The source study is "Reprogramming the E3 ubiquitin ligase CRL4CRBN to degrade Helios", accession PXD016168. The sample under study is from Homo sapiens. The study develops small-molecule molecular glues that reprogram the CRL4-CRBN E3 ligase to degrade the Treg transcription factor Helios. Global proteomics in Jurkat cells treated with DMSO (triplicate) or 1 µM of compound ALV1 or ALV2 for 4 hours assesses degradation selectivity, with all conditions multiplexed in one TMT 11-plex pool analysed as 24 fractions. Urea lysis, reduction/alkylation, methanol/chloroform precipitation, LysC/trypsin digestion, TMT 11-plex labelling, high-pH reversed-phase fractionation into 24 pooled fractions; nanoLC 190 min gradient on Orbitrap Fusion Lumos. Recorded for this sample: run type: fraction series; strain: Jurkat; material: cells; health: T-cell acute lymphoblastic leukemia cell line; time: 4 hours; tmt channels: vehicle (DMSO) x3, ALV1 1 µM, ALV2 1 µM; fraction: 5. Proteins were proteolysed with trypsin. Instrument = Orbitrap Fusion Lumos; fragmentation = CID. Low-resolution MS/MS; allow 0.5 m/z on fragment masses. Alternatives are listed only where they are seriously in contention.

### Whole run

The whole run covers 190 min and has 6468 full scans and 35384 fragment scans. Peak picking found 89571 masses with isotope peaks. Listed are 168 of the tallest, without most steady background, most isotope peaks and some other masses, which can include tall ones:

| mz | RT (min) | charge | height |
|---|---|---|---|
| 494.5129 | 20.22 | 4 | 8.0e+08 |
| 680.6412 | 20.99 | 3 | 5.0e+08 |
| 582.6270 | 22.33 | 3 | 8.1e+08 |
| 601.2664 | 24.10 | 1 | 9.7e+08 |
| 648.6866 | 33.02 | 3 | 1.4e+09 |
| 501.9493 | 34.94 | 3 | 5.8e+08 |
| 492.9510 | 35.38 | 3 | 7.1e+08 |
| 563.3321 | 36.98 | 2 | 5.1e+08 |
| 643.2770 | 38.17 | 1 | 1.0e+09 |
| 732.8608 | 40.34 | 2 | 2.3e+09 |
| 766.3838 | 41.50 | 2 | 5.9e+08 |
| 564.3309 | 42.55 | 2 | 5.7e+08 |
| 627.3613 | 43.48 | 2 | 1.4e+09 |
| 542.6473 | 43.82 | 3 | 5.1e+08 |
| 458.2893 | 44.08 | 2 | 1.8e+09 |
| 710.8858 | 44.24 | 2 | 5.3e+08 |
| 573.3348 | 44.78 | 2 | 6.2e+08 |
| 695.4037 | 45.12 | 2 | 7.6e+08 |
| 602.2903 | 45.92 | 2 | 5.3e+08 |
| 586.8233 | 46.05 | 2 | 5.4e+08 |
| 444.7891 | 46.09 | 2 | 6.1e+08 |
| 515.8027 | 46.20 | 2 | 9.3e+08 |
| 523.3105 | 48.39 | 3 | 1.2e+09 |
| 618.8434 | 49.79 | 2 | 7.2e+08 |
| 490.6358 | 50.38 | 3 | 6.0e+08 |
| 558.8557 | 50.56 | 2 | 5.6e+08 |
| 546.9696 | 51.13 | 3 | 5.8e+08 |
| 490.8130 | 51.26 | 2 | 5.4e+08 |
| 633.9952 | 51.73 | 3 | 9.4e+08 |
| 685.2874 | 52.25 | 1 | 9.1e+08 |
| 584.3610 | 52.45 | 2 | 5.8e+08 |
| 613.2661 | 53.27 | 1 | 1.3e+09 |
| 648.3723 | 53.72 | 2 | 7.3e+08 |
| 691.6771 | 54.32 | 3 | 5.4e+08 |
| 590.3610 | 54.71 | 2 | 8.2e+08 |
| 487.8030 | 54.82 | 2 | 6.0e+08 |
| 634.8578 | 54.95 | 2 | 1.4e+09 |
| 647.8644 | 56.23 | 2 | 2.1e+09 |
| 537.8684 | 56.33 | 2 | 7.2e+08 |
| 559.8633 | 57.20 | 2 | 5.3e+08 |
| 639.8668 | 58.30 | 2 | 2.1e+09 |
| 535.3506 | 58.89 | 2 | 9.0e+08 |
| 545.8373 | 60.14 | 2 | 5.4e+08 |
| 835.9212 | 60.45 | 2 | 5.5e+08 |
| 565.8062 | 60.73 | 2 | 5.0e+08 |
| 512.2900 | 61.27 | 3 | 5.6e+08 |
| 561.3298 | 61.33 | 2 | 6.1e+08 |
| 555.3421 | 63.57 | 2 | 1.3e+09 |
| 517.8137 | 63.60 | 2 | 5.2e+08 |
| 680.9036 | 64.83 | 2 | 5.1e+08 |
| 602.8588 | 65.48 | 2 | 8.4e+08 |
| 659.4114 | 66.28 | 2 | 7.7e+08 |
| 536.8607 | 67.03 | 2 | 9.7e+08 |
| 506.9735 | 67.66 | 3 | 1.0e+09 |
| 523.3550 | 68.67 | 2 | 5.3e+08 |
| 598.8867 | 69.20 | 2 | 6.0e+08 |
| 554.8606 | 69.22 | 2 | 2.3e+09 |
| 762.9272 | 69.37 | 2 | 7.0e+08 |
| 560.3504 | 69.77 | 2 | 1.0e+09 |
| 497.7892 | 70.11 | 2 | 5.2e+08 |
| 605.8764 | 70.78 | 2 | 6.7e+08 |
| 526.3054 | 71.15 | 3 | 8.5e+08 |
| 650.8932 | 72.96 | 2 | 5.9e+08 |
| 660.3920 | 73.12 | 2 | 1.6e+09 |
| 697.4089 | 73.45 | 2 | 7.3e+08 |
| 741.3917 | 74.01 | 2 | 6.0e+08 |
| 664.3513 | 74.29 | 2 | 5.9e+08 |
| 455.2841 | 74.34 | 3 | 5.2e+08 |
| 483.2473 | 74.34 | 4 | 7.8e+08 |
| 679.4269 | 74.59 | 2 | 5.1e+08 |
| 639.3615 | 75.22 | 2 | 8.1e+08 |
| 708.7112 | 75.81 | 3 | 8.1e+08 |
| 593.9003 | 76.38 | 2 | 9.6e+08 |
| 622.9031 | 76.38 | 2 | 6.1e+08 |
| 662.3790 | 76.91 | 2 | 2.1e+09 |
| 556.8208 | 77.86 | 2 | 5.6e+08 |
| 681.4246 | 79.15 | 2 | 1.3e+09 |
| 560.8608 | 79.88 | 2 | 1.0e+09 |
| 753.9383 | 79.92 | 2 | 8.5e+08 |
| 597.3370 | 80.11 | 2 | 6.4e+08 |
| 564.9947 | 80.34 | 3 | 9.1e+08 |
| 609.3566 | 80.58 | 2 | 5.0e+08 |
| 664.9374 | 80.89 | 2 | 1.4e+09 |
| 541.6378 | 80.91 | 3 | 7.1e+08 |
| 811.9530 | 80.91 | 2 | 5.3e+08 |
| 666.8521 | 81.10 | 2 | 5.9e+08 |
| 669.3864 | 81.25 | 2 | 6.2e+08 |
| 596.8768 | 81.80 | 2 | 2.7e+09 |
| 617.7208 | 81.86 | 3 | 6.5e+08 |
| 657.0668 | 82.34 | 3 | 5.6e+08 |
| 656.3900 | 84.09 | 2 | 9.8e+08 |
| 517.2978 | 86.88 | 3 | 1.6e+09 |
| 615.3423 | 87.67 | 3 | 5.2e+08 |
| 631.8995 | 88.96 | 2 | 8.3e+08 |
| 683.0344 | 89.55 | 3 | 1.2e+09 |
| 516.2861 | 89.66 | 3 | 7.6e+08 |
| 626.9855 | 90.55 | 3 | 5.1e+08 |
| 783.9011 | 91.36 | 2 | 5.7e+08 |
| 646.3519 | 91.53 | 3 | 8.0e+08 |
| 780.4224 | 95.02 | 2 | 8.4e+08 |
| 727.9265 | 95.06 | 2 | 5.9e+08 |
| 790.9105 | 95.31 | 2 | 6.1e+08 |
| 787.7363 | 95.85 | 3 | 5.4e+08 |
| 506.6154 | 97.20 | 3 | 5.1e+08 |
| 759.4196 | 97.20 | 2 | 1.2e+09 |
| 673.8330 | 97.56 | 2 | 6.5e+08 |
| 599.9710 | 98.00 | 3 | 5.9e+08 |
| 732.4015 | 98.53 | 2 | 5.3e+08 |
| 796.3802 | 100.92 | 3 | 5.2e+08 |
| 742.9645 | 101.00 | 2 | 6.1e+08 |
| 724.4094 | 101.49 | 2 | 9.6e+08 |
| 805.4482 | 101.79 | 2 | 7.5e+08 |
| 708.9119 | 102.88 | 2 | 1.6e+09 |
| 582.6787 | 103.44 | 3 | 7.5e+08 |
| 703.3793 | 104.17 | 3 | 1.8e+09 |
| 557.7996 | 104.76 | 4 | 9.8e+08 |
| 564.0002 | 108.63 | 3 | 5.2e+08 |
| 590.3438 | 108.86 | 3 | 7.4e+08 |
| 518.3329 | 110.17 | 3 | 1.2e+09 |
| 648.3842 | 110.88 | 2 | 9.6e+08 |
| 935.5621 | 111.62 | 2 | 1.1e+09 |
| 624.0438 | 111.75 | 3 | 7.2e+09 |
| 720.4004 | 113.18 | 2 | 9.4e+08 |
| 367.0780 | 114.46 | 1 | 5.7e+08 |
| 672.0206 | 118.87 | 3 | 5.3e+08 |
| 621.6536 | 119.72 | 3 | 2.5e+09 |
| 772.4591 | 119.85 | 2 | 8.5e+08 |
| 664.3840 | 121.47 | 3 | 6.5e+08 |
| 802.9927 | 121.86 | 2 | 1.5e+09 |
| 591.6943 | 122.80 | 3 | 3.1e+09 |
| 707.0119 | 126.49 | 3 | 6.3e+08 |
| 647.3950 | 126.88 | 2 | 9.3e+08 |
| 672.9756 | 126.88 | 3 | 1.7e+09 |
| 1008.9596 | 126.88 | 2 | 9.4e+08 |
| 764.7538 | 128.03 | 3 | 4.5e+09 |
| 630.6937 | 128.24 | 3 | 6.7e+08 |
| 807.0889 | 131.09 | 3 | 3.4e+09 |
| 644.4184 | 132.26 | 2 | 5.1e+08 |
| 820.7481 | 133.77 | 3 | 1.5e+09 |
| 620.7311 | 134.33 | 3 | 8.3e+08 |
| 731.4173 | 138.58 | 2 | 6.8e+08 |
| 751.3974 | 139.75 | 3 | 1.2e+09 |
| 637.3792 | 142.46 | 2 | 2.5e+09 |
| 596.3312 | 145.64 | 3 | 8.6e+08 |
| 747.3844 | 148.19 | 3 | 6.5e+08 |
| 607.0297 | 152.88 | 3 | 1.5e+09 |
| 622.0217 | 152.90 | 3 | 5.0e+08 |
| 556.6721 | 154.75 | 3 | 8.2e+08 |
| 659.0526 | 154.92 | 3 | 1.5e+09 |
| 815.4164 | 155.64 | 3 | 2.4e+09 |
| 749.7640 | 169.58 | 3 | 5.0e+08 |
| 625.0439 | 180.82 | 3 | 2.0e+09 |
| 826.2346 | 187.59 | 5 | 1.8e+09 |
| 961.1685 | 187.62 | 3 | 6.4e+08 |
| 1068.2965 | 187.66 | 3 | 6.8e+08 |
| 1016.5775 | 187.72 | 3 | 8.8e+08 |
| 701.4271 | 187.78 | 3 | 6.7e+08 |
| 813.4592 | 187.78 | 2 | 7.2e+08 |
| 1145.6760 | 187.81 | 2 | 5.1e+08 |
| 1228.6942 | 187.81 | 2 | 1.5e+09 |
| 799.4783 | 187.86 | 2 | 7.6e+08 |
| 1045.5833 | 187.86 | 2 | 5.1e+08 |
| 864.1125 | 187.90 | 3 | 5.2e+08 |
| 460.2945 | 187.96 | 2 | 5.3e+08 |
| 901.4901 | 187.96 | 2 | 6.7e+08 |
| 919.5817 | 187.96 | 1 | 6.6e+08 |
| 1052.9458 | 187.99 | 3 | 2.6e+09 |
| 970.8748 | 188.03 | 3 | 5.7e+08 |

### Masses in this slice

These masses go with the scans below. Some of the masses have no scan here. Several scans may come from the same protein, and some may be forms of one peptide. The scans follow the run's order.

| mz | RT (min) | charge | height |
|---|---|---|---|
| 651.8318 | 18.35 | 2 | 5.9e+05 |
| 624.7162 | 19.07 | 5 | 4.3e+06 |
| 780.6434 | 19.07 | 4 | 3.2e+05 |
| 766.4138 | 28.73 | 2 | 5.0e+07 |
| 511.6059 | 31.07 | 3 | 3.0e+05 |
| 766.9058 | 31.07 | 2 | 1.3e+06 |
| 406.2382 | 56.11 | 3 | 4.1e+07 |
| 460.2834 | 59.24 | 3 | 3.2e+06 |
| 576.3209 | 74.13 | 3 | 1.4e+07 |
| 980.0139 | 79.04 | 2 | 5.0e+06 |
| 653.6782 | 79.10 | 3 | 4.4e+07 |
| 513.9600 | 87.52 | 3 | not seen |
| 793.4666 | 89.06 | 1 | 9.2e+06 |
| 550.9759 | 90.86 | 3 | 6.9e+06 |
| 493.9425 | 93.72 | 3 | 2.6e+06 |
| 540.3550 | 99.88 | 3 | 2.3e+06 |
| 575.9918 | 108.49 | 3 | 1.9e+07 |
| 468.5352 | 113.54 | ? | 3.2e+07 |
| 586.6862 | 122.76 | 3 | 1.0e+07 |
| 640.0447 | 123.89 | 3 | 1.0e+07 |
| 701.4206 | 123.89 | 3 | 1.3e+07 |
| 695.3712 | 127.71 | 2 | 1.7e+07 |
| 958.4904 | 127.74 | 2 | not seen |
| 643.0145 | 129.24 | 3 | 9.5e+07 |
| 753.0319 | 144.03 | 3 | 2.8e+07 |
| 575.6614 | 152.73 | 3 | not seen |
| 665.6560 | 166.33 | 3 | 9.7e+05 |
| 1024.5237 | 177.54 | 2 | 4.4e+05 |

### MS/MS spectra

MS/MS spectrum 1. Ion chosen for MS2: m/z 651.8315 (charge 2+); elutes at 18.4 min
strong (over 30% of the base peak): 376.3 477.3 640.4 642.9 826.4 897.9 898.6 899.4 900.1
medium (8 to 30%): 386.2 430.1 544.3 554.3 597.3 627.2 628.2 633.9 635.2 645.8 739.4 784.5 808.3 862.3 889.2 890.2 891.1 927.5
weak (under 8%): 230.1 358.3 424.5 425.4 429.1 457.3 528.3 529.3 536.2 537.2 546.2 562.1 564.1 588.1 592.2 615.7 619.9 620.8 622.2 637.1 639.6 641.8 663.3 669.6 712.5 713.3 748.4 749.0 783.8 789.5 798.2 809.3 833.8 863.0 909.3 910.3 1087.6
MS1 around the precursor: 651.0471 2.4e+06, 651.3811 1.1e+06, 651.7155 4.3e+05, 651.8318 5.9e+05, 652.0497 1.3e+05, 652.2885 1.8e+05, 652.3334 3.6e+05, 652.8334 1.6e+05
Rank 1: NTC[Carbamidomethyl]TSVYTK[TMT6plex], 99%
From: DNA-dependent protein kinase catalytic subunit (PRKDC, P78527)
Interpreted peaks: 376.3 -> y1 or b3, 477.3 -> y2, 544.3 -> y7²⁺, 546.2 -> b5-H2O, 564.1 -> b5, 635.2 -> a6, 640.4 -> y3, 642.9 -> prec-H2O²⁺, 663.3 -> b6, 739.4 -> y4, 808.3 -> b7-H2O, 826.4 -> y5, 909.3 -> b8-H2O, 927.5 -> y6 or b8, 1087.6 -> y7

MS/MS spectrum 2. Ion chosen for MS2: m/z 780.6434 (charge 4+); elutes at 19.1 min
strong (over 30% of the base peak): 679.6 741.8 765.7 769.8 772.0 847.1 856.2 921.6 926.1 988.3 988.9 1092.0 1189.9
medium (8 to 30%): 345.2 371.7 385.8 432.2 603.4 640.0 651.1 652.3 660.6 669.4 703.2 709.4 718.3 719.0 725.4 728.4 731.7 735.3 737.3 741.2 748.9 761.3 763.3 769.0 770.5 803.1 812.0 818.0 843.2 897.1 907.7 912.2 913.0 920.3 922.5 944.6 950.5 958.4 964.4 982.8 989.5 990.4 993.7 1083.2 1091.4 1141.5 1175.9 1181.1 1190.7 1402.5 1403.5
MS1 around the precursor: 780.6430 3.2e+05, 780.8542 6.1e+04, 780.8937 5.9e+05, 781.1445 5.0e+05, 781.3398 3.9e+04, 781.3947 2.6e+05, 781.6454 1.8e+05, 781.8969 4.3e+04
Rank 1: [TMT6plex]-DSPGRPVPVATETSSMHGANETPSGRPR, 99%
From: Transforming acidic coiled-coil-containing protein 3 (TACC3, Q9Y6A5)
Interpreted peaks: 345.2 -> b1, 371.7 -> b5²⁺, 385.8 -> y7²⁺, 432.2 -> b2, 603.4 -> b10²⁺, 640.0 -> y12²⁺, 652.3 -> y6-NH3, 660.6 -> b17³⁺, 669.4 -> y6, 679.6 -> b18³⁺, 703.2 -> b19³⁺, 718.3 -> b12²⁺, 725.4 -> b5-NH3, 748.9 -> y14²⁺, 761.3 -> y22³⁺, 769.0 -> b13²⁺, 770.5 -> y7, 818.0 -> b22³⁺, 843.2 -> y16²⁺, 847.1 -> b15-H2O²⁺, 856.2 -> b15²⁺, 897.1 -> y26³⁺, 907.7 -> y17²⁺, 921.6 -> b16²⁺, 926.1 -> y27³⁺, 950.5 -> b26³⁺, 958.4 -> y18²⁺, 982.8 -> b27³⁺, 993.7 -> y19²⁺, 1092.0 -> y21²⁺, 1141.5 -> y11, 1175.9 -> b21²⁺, 1189.9 -> y23²⁺

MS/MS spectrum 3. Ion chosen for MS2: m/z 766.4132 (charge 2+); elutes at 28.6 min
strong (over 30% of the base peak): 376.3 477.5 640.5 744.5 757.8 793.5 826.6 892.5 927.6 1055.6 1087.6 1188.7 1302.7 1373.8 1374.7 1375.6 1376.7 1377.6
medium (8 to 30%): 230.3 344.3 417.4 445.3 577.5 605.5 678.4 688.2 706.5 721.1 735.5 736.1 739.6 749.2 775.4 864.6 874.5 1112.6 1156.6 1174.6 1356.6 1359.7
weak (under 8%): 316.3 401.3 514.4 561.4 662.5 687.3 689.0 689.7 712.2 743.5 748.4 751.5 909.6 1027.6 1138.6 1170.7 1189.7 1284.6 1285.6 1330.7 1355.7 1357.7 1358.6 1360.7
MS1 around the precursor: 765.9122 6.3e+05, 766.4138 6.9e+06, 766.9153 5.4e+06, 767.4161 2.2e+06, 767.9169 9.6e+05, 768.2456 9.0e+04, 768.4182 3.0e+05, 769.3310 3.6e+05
Against scan 1, the neutral mass is about 229.16 Da heavier. Recurring here: scan 1's y2, y3, y4, y5 and y7. Moved by the same mass: scan 1's b5 to 793.5, b6 to 892.5.
Rank 1: [TMT6plex]-NTC[Carbamidomethyl]TSVYTK[TMT6plex], 99%
From: DNA-dependent protein kinase catalytic subunit (PRKDC, P78527)
Interpreted peaks: 316.3 -> a1, 344.3 -> b1, 376.3 -> y1, 417.4 -> a2, 445.3 -> b2, 477.5 -> y2, 577.5 -> a3, 605.5 -> b3, 640.5 -> y3, 678.4 -> a4, 706.5 -> b4, 739.6 -> y4, 757.8 -> prec-H2O²⁺, 775.4 -> b5-H2O, 793.5 -> b5, 826.6 -> y5, 864.6 -> a6, 874.5 -> b6-H2O, 892.5 -> b6, 909.6 -> y6-H2O, 927.6 -> y6, 1027.6 -> a7, 1055.6 -> b7, 1087.6 -> y7, 1138.6 -> b8-H2O, 1156.6 -> b8, 1170.7 -> y8-H2O, 1188.7 -> y8, 1189.7 -> y8 M+1

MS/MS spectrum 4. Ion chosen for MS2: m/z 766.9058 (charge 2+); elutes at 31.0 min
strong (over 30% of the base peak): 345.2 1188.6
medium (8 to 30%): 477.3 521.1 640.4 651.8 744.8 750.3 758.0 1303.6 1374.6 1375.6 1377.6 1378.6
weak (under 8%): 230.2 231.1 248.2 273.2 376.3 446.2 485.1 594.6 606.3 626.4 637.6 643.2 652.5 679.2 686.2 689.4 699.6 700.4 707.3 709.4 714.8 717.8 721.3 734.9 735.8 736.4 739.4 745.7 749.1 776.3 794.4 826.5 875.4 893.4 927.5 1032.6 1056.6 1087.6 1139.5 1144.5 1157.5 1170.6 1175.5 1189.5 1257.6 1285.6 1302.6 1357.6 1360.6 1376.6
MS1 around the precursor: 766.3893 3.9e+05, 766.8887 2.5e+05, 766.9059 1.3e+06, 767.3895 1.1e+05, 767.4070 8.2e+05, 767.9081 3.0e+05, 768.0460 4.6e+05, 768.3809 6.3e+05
Relative to scan 3, this peptide measures about 0.99 Da heavier. Recurring here: scan 3's y1, y2, y3, y4, y5, y6, y7 and y8.
Rank 1: [TMT6plex]-N[Deamidated]TC[Carbamidomethyl]TSVYTK[TMT6plex], 99%
From: DNA-dependent protein kinase catalytic subunit (PRKDC, P78527)
Interpreted peaks: 345.2 -> b1, 376.3 -> y1, 446.2 -> b2, 477.3 -> y2, 606.3 -> b3, 640.4 -> y3, 689.4 -> b4-H2O, 707.3 -> b4, 739.4 -> y4, 758.0 -> prec-H2O²⁺, 776.3 -> b5-H2O, 794.4 -> b5, 826.5 -> y5, 875.4 -> b6-H2O, 893.4 -> b6, 927.5 -> y6, 1056.6 -> b7, 1087.6 -> y7, 1139.5 -> b8-H2O, 1157.5 -> b8, 1170.6 -> y8-H2O, 1188.6 -> y8, 1189.5 -> y8 M+1

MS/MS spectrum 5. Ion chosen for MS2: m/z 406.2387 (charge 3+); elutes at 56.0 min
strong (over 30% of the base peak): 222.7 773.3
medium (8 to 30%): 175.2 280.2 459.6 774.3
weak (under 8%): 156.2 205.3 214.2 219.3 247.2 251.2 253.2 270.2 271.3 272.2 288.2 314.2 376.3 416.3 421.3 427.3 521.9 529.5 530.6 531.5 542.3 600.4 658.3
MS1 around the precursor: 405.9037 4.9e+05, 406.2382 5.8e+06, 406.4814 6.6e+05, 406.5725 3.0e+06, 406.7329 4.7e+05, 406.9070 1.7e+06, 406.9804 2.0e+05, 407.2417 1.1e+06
Rank 1: [TMT6plex]-WIEDLRR, 99%
From: RAS protein activator like-3 (RASAL3, Q86YV0)
Interpreted peaks: 175.2 -> y1, 222.7 -> y3²⁺, 280.2 -> y4²⁺, 314.2 -> y2-NH3, 521.9 -> b6²⁺, 529.5 -> b2, 658.3 -> b3, 773.3 -> b4, 774.3 -> b4 M+1

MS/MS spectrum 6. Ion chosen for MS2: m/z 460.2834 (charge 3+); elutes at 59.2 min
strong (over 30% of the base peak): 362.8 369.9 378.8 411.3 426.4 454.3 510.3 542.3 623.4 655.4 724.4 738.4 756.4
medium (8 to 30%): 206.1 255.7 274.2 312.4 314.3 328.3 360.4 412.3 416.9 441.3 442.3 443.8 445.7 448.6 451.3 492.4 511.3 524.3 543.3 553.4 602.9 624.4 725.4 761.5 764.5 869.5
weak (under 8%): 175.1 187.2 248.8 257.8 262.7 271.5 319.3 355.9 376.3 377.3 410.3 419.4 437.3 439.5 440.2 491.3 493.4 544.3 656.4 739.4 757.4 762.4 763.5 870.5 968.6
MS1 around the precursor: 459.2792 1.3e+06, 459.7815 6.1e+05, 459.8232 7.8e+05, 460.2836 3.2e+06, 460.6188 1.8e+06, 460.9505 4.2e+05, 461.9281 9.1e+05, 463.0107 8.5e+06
Rank 1: [TMT6plex]-PNTLTLVHVR, 99%
From: Nuclear pore complex protein Nup155 (NUP155, O75694)
Interpreted peaks: 175.1 -> y1, 206.1 -> y3²⁺, 255.7 -> y4²⁺, 274.2 -> y2, 312.4 -> y5²⁺, 328.3 -> b4²⁺, 362.8 -> y6²⁺, 369.9 -> b5-H2O²⁺, 378.8 -> b5²⁺, 410.3 -> y7-H2O²⁺, 411.3 -> y3, 412.3 -> y3 M+1, 419.4 -> y7²⁺, 426.4 -> b6-H2O²⁺, 441.3 -> b2, 454.3 -> prec-H2O³⁺, 492.4 -> y4-H2O, 510.3 -> y4, 511.3 -> y4 M+1, 524.3 -> b3-H2O, 542.3 -> b3, 543.3 -> b3 M+1, 553.4 -> b8²⁺, 602.9 -> b9²⁺, 623.4 -> y5, 624.4 -> y5 M+1, 655.4 -> b4, 656.4 -> b4 M+1, 724.4 -> y6, 725.4 -> y6 M+1, 738.4 -> b5-H2O, 756.4 -> b5, 757.4 -> b5 M+1, 869.5 -> b6, 870.5 -> b6 M+1, 968.6 -> b7

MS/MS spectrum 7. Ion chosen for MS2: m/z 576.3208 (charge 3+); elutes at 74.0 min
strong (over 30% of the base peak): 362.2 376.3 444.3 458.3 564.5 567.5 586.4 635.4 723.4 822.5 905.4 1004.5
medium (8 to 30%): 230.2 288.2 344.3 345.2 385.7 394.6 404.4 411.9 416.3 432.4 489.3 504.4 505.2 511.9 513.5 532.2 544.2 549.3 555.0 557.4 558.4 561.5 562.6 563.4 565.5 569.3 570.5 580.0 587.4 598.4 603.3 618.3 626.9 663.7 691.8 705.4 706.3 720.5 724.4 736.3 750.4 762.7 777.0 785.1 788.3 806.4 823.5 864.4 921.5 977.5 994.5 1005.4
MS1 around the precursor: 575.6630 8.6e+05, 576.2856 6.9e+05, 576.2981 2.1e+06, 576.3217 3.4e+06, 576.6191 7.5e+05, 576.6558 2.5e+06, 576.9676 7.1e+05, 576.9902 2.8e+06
Rank 1: [TMT6plex]-N[Deamidated]C[Carbamidomethyl]ISTVVHQGLIR, 99%
From: DNA-dependent protein kinase catalytic subunit (PRKDC, P78527)
Interpreted peaks: 288.2 -> y2, 345.2 -> b1, 362.2 -> y6²⁺, 411.9 -> y7²⁺, 444.3 -> b6-H2O²⁺, 458.3 -> y4, 505.2 -> b2, 511.9 -> y9²⁺, 569.3 -> y5-NH3, 586.4 -> y5, 587.4 -> y5 M+1, 618.3 -> b3, 635.4 -> b9²⁺, 691.8 -> y12²⁺, 705.4 -> b4, 720.5 -> b11²⁺, 723.4 -> y6, 724.4 -> y6 M+1, 777.0 -> b12²⁺, 788.3 -> b5-H2O, 806.4 -> b5, 822.5 -> y7, 823.5 -> y7 M+1, 905.4 -> b6, 921.5 -> y8, 1004.5 -> b7, 1005.4 -> b7 M+1

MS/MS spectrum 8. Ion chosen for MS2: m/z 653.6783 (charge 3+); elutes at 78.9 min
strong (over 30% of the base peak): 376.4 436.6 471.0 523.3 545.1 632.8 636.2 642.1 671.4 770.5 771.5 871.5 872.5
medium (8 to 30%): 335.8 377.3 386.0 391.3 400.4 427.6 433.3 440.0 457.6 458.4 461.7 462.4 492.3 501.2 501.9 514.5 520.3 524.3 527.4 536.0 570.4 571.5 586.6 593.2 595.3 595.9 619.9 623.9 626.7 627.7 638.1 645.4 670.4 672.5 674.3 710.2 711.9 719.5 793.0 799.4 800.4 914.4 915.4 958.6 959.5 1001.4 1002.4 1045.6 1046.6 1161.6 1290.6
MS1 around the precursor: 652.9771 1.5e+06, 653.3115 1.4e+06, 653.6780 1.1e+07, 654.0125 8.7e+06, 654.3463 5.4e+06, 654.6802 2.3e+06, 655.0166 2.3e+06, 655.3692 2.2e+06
Rank 1: [TMT6plex]-NLLTVTSSDEM[Oxidation]M[Oxidation]K[TMT6plex], 99%
From: DNA-dependent protein kinase catalytic subunit (PRKDC, P78527)
Interpreted peaks: 335.8 -> y3²⁺, 376.4 -> y1, 377.3 -> y1 M+1, 400.4 -> y4²⁺, 436.6 -> b6²⁺, 471.0 -> b7-H2O²⁺, 501.2 -> y6²⁺, 514.5 -> b8-H2O²⁺, 523.3 -> y2, 524.3 -> y2 M+1, 545.1 -> y7²⁺, 570.4 -> b3, 595.3 -> y8²⁺, 670.4 -> y3, 671.4 -> b4, 672.5 -> b4 M+1, 770.5 -> b5, 799.4 -> y4, 871.5 -> b6, 914.4 -> y5, 958.6 -> b7, 1001.4 -> y6, 1045.6 -> b8

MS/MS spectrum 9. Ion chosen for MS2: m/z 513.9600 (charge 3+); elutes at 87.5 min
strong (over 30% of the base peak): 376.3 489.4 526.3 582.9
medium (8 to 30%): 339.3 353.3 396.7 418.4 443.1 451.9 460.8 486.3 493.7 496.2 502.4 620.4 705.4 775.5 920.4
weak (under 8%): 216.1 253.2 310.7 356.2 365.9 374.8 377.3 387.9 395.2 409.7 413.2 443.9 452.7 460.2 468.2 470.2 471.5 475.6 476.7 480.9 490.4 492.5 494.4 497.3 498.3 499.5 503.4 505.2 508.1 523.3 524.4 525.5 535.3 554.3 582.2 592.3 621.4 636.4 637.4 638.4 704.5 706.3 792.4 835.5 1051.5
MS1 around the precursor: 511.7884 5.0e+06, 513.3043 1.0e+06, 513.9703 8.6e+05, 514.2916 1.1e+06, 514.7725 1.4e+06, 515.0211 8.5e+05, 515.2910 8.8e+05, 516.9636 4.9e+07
Rank 1: [TMT6plex]-SAM[Oxidation]GISQMLK[TMT6plex], 99%
From: Arginine--tRNA ligase, cytoplasmic (RARS1, P54136)
Interpreted peaks: 310.7 -> y3²⁺, 353.3 -> b5²⁺, 374.8 -> y4²⁺, 376.3 -> y1, 377.3 -> y1 M+1, 396.7 -> b6²⁺, 418.4 -> y5²⁺, 451.9 -> b7-H2O²⁺, 460.8 -> b7²⁺, 489.4 -> y2, 490.4 -> y2 M+1, 526.3 -> b8²⁺, 535.3 -> b3, 582.9 -> b9²⁺, 592.3 -> b4, 620.4 -> y3, 621.4 -> y3 M+1, 705.4 -> b5, 706.3 -> b5 M+1, 792.4 -> b6, 835.5 -> y5, 920.4 -> b7, 1051.5 -> b8

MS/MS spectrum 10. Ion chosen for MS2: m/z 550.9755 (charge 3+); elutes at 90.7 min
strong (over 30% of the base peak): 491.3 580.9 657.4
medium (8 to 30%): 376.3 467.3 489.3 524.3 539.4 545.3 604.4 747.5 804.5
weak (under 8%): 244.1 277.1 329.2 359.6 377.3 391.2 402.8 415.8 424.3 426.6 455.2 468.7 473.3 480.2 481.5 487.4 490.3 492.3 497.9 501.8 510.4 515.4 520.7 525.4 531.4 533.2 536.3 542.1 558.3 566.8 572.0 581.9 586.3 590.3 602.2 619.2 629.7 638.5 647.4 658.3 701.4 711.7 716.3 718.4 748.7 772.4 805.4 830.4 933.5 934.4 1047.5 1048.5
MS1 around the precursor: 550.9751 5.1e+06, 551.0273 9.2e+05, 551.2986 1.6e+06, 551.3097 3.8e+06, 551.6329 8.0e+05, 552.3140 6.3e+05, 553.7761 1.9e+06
Rank 1: [TMT6plex]-QEAVFENLDK[TMT6plex], 99%
From: Sulfide:quinone oxidoreductase, mitochondrial (SQOR, Q9Y6N5)
Interpreted peaks: 376.3 -> y1, 377.3 -> y1 M+1, 402.8 -> b5²⁺, 424.3 -> y5²⁺, 467.3 -> b6²⁺, 473.3 -> y2-H2O, 491.3 -> y2, 492.3 -> y2 M+1, 497.9 -> y6²⁺, 524.3 -> b7²⁺, 545.3 -> prec-H2O³⁺, 558.3 -> b3, 580.9 -> b8²⁺, 604.4 -> y3, 647.4 -> y9²⁺, 657.4 -> b4, 658.3 -> b4 M+1, 701.4 -> y4-NH3, 718.4 -> y4, 804.5 -> b5, 805.4 -> b5 M+1, 830.4 -> y5-NH3, 933.5 -> b6, 934.4 -> b6 M+1, 1047.5 -> b7, 1048.5 -> b7 M+1

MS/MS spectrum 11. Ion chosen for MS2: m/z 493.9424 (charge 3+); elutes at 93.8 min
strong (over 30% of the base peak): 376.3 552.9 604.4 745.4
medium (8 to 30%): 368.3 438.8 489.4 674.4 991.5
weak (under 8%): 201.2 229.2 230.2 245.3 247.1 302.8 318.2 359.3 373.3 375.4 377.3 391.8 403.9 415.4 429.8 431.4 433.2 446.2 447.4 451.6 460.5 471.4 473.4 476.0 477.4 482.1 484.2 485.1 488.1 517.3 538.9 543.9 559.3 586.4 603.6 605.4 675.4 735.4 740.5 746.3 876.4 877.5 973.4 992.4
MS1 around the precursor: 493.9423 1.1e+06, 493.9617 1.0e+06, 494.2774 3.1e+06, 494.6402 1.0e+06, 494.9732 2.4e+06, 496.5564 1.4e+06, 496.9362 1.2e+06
Rank 1: [TMT6plex]-TDLDAMDIK[TMT6plex], 99%
From: Chromosome alignment-maintaining phosphoprotein 1 (CHAMP1, Q96JM3)
Interpreted peaks: 245.3 -> y2²⁺, 302.8 -> y3²⁺, 368.3 -> y4²⁺, 373.3 -> b5²⁺, 376.3 -> y1, 377.3 -> y1 M+1, 429.8 -> b6-H2O²⁺, 438.8 -> b6²⁺, 489.4 -> y2, 543.9 -> b8-H2O²⁺, 552.9 -> b8²⁺, 559.3 -> b3, 586.4 -> y3-H2O, 604.4 -> y3, 605.4 -> y3 M+1, 674.4 -> b4, 675.4 -> b4 M+1, 735.4 -> y4, 745.4 -> b5, 746.3 -> b5 M+1, 876.4 -> b6, 877.5 -> b6 M+1, 991.5 -> b7, 992.4 -> b7 M+1

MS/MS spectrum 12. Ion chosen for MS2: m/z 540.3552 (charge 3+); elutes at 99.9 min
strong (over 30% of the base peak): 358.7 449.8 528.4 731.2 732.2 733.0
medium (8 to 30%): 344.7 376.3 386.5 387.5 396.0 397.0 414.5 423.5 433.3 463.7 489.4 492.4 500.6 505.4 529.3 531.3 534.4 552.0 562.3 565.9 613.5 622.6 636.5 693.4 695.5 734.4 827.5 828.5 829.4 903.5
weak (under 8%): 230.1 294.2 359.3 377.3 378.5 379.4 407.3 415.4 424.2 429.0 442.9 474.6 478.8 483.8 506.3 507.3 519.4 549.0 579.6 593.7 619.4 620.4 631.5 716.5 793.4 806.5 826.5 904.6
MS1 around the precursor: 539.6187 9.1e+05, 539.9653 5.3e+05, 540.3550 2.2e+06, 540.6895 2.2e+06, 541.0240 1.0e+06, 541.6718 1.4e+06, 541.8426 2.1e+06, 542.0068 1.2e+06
Rank 1: [TMT6plex]-K[TMT6plex]EPLGFIK[TMT6plex], 99%
From: Synaptophysin-like protein 1 (SYPL1, Q16563)
Interpreted peaks: 294.2 -> b1²⁺, 358.7 -> b2²⁺, 376.3 -> y1, 377.3 -> y1 M+1, 407.3 -> b3²⁺, 463.7 -> b4²⁺, 489.4 -> y2, 492.4 -> b5²⁺, 534.4 -> prec-H2O³⁺, 565.9 -> b6²⁺, 613.5 -> b7-H2O²⁺, 619.4 -> y3-NH3, 622.6 -> b7²⁺, 636.5 -> y3, 693.4 -> y4, 716.5 -> b2, 806.5 -> y5, 903.5 -> y6, 904.6 -> y6 M+1

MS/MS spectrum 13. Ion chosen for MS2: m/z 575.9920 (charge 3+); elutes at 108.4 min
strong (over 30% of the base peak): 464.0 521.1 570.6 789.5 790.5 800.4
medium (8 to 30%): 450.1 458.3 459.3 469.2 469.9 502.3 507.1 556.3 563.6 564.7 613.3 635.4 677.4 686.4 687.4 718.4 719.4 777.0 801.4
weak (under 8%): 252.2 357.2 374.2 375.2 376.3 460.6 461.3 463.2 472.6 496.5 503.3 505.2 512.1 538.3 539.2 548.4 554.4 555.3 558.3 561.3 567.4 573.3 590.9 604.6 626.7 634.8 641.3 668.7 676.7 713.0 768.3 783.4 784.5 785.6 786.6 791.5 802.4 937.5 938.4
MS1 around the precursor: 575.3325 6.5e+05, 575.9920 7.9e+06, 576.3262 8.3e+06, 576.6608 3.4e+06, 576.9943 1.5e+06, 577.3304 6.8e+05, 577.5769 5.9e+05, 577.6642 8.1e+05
Rank 1: [TMT6plex]-LDIFAHNLAQAQR, 99%
From: Cathepsin W (CTSW, P56202)
Interpreted peaks: 374.2 -> y3, 458.3 -> b2, 459.3 -> b2 M+1, 464.0 -> b6²⁺, 469.2 -> y8²⁺, 502.3 -> y4, 503.3 -> y4 M+1, 521.1 -> b7²⁺, 556.3 -> y5-NH3, 573.3 -> y5, 613.3 -> b9²⁺, 686.4 -> y6, 718.4 -> b4, 783.4 -> y7-NH3, 789.5 -> b5, 800.4 -> y7, 937.5 -> y8

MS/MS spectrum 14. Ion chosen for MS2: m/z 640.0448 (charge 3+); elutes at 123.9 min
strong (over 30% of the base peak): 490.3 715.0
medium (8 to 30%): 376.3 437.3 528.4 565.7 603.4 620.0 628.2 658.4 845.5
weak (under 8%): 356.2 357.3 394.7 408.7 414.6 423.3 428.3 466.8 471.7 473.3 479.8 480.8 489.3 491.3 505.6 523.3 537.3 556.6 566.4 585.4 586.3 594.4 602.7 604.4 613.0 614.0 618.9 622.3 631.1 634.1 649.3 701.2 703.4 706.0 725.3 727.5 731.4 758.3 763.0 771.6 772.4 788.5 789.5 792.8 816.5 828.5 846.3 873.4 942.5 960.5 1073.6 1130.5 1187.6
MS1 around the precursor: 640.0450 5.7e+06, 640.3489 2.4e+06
Rank 1: [TMT6plex]-VVQM[Oxidation]LGSLGGQINK[TMT6plex], 99%
From: DNA-dependent protein kinase catalytic subunit (PRKDC, P78527)
Interpreted peaks: 376.3 -> y1, 394.7 -> y5²⁺, 428.3 -> b2, 437.3 -> b6²⁺, 473.3 -> y2-NH3, 479.8 -> y7²⁺, 480.8 -> b7²⁺, 490.3 -> y2, 491.3 -> y2 M+1, 528.4 -> a3 or b8-H2O²⁺, 537.3 -> b8²⁺, 565.7 -> b9²⁺, 586.3 -> y3-NH3, 594.4 -> b10²⁺, 603.4 -> y3, 604.4 -> y3 M+1, 658.4 -> b11²⁺, 703.4 -> b4, 715.0 -> b12²⁺, 731.4 -> y4, 788.5 -> y5, 789.5 -> y5 M+1, 816.5 -> b5, 828.5 -> y6-NH3, 845.5 -> y6, 846.3 -> y6 M+1, 873.4 -> b6, 942.5 -> b7-H2O, 960.5 -> b7, 1073.6 -> b8, 1130.5 -> b9, 1187.6 -> b10

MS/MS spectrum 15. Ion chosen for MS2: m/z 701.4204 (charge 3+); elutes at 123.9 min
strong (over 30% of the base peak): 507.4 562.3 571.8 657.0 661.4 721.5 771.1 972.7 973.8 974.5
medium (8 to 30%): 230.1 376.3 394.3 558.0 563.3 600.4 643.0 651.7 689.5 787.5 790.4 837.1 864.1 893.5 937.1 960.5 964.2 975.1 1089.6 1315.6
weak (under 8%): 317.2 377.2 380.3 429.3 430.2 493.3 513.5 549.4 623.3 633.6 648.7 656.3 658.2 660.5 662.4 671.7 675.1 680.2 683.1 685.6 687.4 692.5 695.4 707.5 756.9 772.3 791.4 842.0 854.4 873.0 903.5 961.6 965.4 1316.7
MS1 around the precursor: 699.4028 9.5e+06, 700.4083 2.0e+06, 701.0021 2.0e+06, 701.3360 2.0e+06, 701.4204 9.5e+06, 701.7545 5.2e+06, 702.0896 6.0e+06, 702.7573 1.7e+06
Rank 1: [TMT6plex]-ENQQLIK[TMT6plex]EVDAK[TMT6plex], 95% or [TMT6plex]-ENQQLK[TMT6plex]IEVDAK[TMT6plex], 5%
Two adjacent residues could be the other way round.
From: Transforming acidic coiled-coil-containing protein 3 (TACC3, Q9Y6A5)
Interpreted peaks for the leading candidate: 376.3 -> y1, 377.2 -> y1 M+1, 429.3 -> y2-H2O, 430.2 -> y2-NH3, 562.3 -> y3, 563.3 -> y3 M+1, 657.0 -> b7²⁺, 661.4 -> y4, 662.4 -> y4 M+1, 687.4 -> y8²⁺, 721.5 -> b8²⁺, 771.1 -> b9²⁺, 790.4 -> y5, 791.4 -> y5 M+1, 864.1 -> b11²⁺

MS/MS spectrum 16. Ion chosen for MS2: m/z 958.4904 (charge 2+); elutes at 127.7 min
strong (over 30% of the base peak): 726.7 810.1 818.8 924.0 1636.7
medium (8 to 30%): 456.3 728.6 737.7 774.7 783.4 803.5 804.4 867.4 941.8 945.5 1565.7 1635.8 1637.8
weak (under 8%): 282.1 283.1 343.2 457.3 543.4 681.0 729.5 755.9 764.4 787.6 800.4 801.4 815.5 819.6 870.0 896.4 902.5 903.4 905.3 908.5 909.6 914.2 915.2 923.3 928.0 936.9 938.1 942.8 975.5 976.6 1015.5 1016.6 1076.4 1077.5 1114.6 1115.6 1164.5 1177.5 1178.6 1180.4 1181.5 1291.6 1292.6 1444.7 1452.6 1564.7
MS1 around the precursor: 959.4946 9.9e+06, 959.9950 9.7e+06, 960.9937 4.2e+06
Rank 1: unidentified

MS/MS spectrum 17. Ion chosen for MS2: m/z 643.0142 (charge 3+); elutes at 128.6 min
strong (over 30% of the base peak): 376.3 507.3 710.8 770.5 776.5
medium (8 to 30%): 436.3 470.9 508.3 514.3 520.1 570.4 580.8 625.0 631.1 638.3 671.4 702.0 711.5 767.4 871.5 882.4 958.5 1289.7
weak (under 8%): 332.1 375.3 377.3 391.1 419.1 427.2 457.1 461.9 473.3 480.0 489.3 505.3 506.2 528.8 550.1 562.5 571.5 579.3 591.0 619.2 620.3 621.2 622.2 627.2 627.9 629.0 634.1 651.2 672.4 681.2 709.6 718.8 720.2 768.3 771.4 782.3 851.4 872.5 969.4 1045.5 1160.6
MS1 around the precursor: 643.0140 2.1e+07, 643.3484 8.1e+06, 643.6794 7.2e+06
Against scan 8, this peptide measures about 31.99 Da lighter. Shared peaks include scan 8's b3, b4, b5, b6, b6²⁺, b7, b8 and y1. Moved by the same mass, divided by the ion's charge: that scan's y3 to 638.3, y4 to 767.4, y5 to 882.4, y6 to 969.4, y7²⁺ to 528.8.
Rank 1: [TMT6plex]-NLLTVTSSDEMMK[TMT6plex], 99%
From: DNA-dependent protein kinase catalytic subunit (PRKDC, P78527)
Interpreted peaks: 376.3 -> y1, 377.3 -> y1 M+1, 427.2 -> b6-H2O²⁺, 436.3 -> b6²⁺, 470.9 -> b7-H2O²⁺, 480.0 -> b7²⁺, 489.3 -> y2-H2O, 507.3 -> y2, 508.3 -> y2 M+1, 514.3 -> b8-H2O²⁺, 528.8 -> y7²⁺, 570.4 -> b3, 571.5 -> b3 M+1, 579.3 -> y8²⁺, 580.8 -> b9²⁺, 638.3 -> y3, 671.4 -> b4, 672.4 -> b4 M+1, 702.0 -> b11-H2O²⁺, 710.8 -> b11²⁺, 767.4 -> y4, 768.3 -> y4 M+1, 770.5 -> b5, 771.4 -> b5 M+1, 776.5 -> b12²⁺, 871.5 -> b6, 872.5 -> b6 M+1, 882.4 -> y5, 958.5 -> b7, 969.4 -> y6, 1045.5 -> b8, 1160.6 -> b9, 1289.7 -> b10

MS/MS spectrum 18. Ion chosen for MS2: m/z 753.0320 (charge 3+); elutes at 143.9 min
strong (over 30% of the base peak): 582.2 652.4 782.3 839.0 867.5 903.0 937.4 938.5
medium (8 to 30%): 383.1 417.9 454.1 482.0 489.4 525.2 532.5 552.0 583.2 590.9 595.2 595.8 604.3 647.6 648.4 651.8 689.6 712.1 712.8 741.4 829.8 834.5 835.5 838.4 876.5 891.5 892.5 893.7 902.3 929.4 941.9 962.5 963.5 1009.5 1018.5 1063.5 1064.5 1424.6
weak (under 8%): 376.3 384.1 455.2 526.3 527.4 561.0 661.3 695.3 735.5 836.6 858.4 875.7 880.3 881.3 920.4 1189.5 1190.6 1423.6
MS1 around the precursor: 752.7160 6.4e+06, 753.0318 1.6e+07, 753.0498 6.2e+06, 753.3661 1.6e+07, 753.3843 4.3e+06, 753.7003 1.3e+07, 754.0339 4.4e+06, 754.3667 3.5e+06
Rank 1: [TMT6plex]-QAFTDVATGSLGQGLGAAC[Carbamidomethyl]GM[Oxidation], 99%
From: Transketolase (TKT, P29401)
Interpreted peaks: 383.1 -> y3, 384.1 -> y3 M+1, 454.1 -> y4, 455.2 -> y4 M+1, 525.2 -> y5, 582.2 -> y6, 583.2 -> y6 M+1, 604.3 -> b10²⁺, 689.6 -> b12²⁺, 695.3 -> y7, 782.3 -> b14²⁺, 838.4 -> b15²⁺, 880.3 -> y9, 891.5 -> b6, 892.5 -> b6 M+1, 902.3 -> b17²⁺, 920.4 -> y10-NH3, 937.4 -> y10, 938.5 -> b18²⁺, 962.5 -> b7, 1063.5 -> b8, 1189.5 -> b10-H2O, 1190.6 -> b10-NH3

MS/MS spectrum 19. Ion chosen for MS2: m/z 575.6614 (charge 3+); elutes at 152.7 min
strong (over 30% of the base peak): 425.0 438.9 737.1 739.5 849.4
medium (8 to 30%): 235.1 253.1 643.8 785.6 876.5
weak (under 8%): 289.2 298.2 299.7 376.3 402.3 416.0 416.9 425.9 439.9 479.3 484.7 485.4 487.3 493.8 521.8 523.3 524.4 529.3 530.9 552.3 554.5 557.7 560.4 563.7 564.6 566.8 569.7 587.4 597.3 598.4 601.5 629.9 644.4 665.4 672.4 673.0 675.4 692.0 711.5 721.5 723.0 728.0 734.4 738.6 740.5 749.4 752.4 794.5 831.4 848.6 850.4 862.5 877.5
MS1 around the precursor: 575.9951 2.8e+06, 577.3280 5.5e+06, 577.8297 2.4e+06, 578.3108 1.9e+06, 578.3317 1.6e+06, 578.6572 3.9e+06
Rank 1: [TMT6plex]-IWPLHPSLLGEPH, 99%
From: RAS protein activator like-3 (RASAL3, Q86YV0)
Interpreted peaks: 235.1 -> y2-H2O, 253.1 -> y2, 425.0 -> y8²⁺, 438.9 -> b5²⁺, 493.8 -> y9²⁺, 529.3 -> b2, 530.9 -> b7²⁺, 552.3 -> y5, 587.4 -> b8²⁺, 643.8 -> b9²⁺, 665.4 -> y6, 672.4 -> b10²⁺, 721.5 -> b4-H2O, 737.1 -> b11²⁺, 739.5 -> b4, 740.5 -> b4 M+1, 752.4 -> y7, 785.6 -> b12²⁺, 848.6 -> a5, 849.4 -> y8, 850.4 -> y8 M+1, 876.5 -> b5, 877.5 -> b5 M+1

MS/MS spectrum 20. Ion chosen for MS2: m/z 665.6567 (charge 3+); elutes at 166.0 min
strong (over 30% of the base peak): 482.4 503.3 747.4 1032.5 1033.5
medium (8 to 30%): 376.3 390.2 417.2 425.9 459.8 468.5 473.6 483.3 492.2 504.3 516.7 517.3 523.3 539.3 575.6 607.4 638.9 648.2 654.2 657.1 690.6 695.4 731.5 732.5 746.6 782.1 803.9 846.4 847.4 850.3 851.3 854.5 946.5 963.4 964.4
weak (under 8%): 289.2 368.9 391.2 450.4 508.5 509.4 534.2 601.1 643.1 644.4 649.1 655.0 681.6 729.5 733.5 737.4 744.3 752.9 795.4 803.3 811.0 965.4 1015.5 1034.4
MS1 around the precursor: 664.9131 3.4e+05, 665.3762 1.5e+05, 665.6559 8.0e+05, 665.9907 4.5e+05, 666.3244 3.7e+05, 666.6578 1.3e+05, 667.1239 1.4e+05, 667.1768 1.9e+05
Rank 1: [TMT6plex]-M[Oxidation]DPM[Oxidation]NIWDDIITNR, 99%
From: DNA-dependent protein kinase catalytic subunit (PRKDC, P78527)
Interpreted peaks: 289.2 -> y2, 390.2 -> y3, 391.2 -> y3 M+1, 482.4 -> b6²⁺, 492.2 -> b2, 503.3 -> y4, 504.3 -> y4 M+1, 516.7 -> y8²⁺, 575.6 -> b7²⁺, 690.6 -> b9²⁺, 731.5 -> y6, 803.3 -> b11²⁺, 846.4 -> y7, 847.4 -> y7 M+1, 850.3 -> b5, 963.4 -> b6, 1015.5 -> y8-NH3, 1032.5 -> y8

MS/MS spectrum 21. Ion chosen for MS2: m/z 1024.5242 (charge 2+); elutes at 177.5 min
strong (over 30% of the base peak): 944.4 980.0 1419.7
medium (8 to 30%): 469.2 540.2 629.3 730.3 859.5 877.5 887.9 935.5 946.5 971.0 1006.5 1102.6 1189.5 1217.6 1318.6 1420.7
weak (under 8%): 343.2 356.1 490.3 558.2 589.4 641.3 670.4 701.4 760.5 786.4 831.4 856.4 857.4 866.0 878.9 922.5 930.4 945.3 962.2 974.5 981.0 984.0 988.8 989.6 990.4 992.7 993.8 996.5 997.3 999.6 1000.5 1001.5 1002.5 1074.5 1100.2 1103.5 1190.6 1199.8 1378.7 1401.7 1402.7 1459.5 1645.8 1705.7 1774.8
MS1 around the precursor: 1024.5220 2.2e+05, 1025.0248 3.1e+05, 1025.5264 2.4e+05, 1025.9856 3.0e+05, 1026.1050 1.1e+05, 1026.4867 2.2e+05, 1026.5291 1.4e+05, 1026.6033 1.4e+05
Rank 1: [TMT6plex]-IFVGNVDGADTTPEELAA, 99%
From: RNA-binding protein 14 (RBM14, Q96PK6)
Interpreted peaks: 343.2 -> b1, 490.3 -> b2, 589.4 -> b3, 629.3 -> y6, 730.3 -> y7, 760.5 -> b5, 831.4 -> y8, 859.5 -> b6, 946.5 -> y9, 974.5 -> b7, 1074.5 -> y11, 1102.6 -> b9, 1103.5 -> b9 M+1, 1189.5 -> y12, 1190.6 -> y12 M+1, 1217.6 -> b10, 1318.6 -> b11, 1401.7 -> b12-H2O, 1419.7 -> b12, 1420.7 -> b12 M+1, 1459.5 -> y15, 1645.8 -> b14, 1705.7 -> y17, 1774.8 -> b15

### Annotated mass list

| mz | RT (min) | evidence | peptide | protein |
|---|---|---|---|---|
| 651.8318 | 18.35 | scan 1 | NTC[Carbamidomethyl]TSVYTK[TMT6plex] | PRKDC |
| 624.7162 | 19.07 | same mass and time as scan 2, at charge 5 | [TMT6plex]-DSPGRPVPVATETSSMHGANETPSGRPR | TACC3 |
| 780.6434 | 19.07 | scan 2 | [TMT6plex]-DSPGRPVPVATETSSMHGANETPSGRPR | TACC3 |
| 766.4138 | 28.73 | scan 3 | [TMT6plex]-NTC[Carbamidomethyl]TSVYTK[TMT6plex] | PRKDC |
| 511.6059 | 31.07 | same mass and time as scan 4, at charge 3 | [TMT6plex]-N[Deamidated]TC[Carbamidomethyl]TSVYTK[TMT6plex] | PRKDC |
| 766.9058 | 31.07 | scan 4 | [TMT6plex]-N[Deamidated]TC[Carbamidomethyl]TSVYTK[TMT6plex] | PRKDC |
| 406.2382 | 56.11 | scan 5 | [TMT6plex]-WIEDLRR | RASAL3 |
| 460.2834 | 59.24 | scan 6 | [TMT6plex]-PNTLTLVHVR | NUP155 |
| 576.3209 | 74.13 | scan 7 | [TMT6plex]-N[Deamidated]C[Carbamidomethyl]ISTVVHQGLIR | PRKDC |
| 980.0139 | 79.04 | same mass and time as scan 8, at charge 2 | [TMT6plex]-NLLTVTSSDEM[Oxidation]M[Oxidation]K[TMT6plex] | PRKDC |
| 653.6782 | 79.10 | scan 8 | [TMT6plex]-NLLTVTSSDEM[Oxidation]M[Oxidation]K[TMT6plex] | PRKDC |
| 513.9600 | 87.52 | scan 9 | [TMT6plex]-SAM[Oxidation]GISQMLK[TMT6plex] | RARS1 |
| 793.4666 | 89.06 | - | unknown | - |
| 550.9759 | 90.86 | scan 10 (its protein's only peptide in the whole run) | [TMT6plex]-QEAVFENLDK[TMT6plex] | SQOR (rests on one peptide) |
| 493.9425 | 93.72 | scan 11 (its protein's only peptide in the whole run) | [TMT6plex]-TDLDAMDIK[TMT6plex] | CHAMP1 (rests on one peptide) |
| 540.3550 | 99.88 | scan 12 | [TMT6plex]-K[TMT6plex]EPLGFIK[TMT6plex] | SYPL1 |
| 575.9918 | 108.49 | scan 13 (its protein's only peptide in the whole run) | [TMT6plex]-LDIFAHNLAQAQR | CTSW (rests on one peptide) |
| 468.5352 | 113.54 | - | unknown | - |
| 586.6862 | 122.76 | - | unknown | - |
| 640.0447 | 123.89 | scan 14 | [TMT6plex]-VVQM[Oxidation]LGSLGGQINK[TMT6plex] | PRKDC |
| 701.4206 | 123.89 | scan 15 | [TMT6plex]-ENQQLIK[TMT6plex]EVDAK[TMT6plex] | TACC3 |
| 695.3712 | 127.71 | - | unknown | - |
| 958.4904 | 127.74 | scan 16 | unknown | - |
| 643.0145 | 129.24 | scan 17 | [TMT6plex]-NLLTVTSSDEMMK[TMT6plex] | PRKDC |
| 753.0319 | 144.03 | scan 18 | [TMT6plex]-QAFTDVATGSLGQGLGAAC[Carbamidomethyl]GM[Oxidation] | TKT |
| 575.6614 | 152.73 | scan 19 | [TMT6plex]-IWPLHPSLLGEPH | RASAL3 |
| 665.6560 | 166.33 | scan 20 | [TMT6plex]-M[Oxidation]DPM[Oxidation]NIWDDIITNR | PRKDC |
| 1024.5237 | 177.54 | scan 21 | [TMT6plex]-IFVGNVDGADTTPEELAA | RBM14 |

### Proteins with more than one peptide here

- Scans 1, 3, 4, 7, 8, 14, 17 and 20: 5 peptides of DNA-dependent protein kinase catalytic subunit (PRKDC, P78527). These scans cover residues 109-117, 477-489, 855-881 and 3173-3186 of its 4128 residues.
- Scans 2 and 15: 2 peptides of Transforming acidic coiled-coil-containing protein 3 (TACC3, Q9Y6A5). These scans cover residues 101-112 and 569-596 of its 838 residues.
- Scans 5 and 19: 2 peptides of RAS protein activator like-3 (RASAL3, Q86YV0). These scans cover residues 248-260 and 284-290 of its 1011 residues.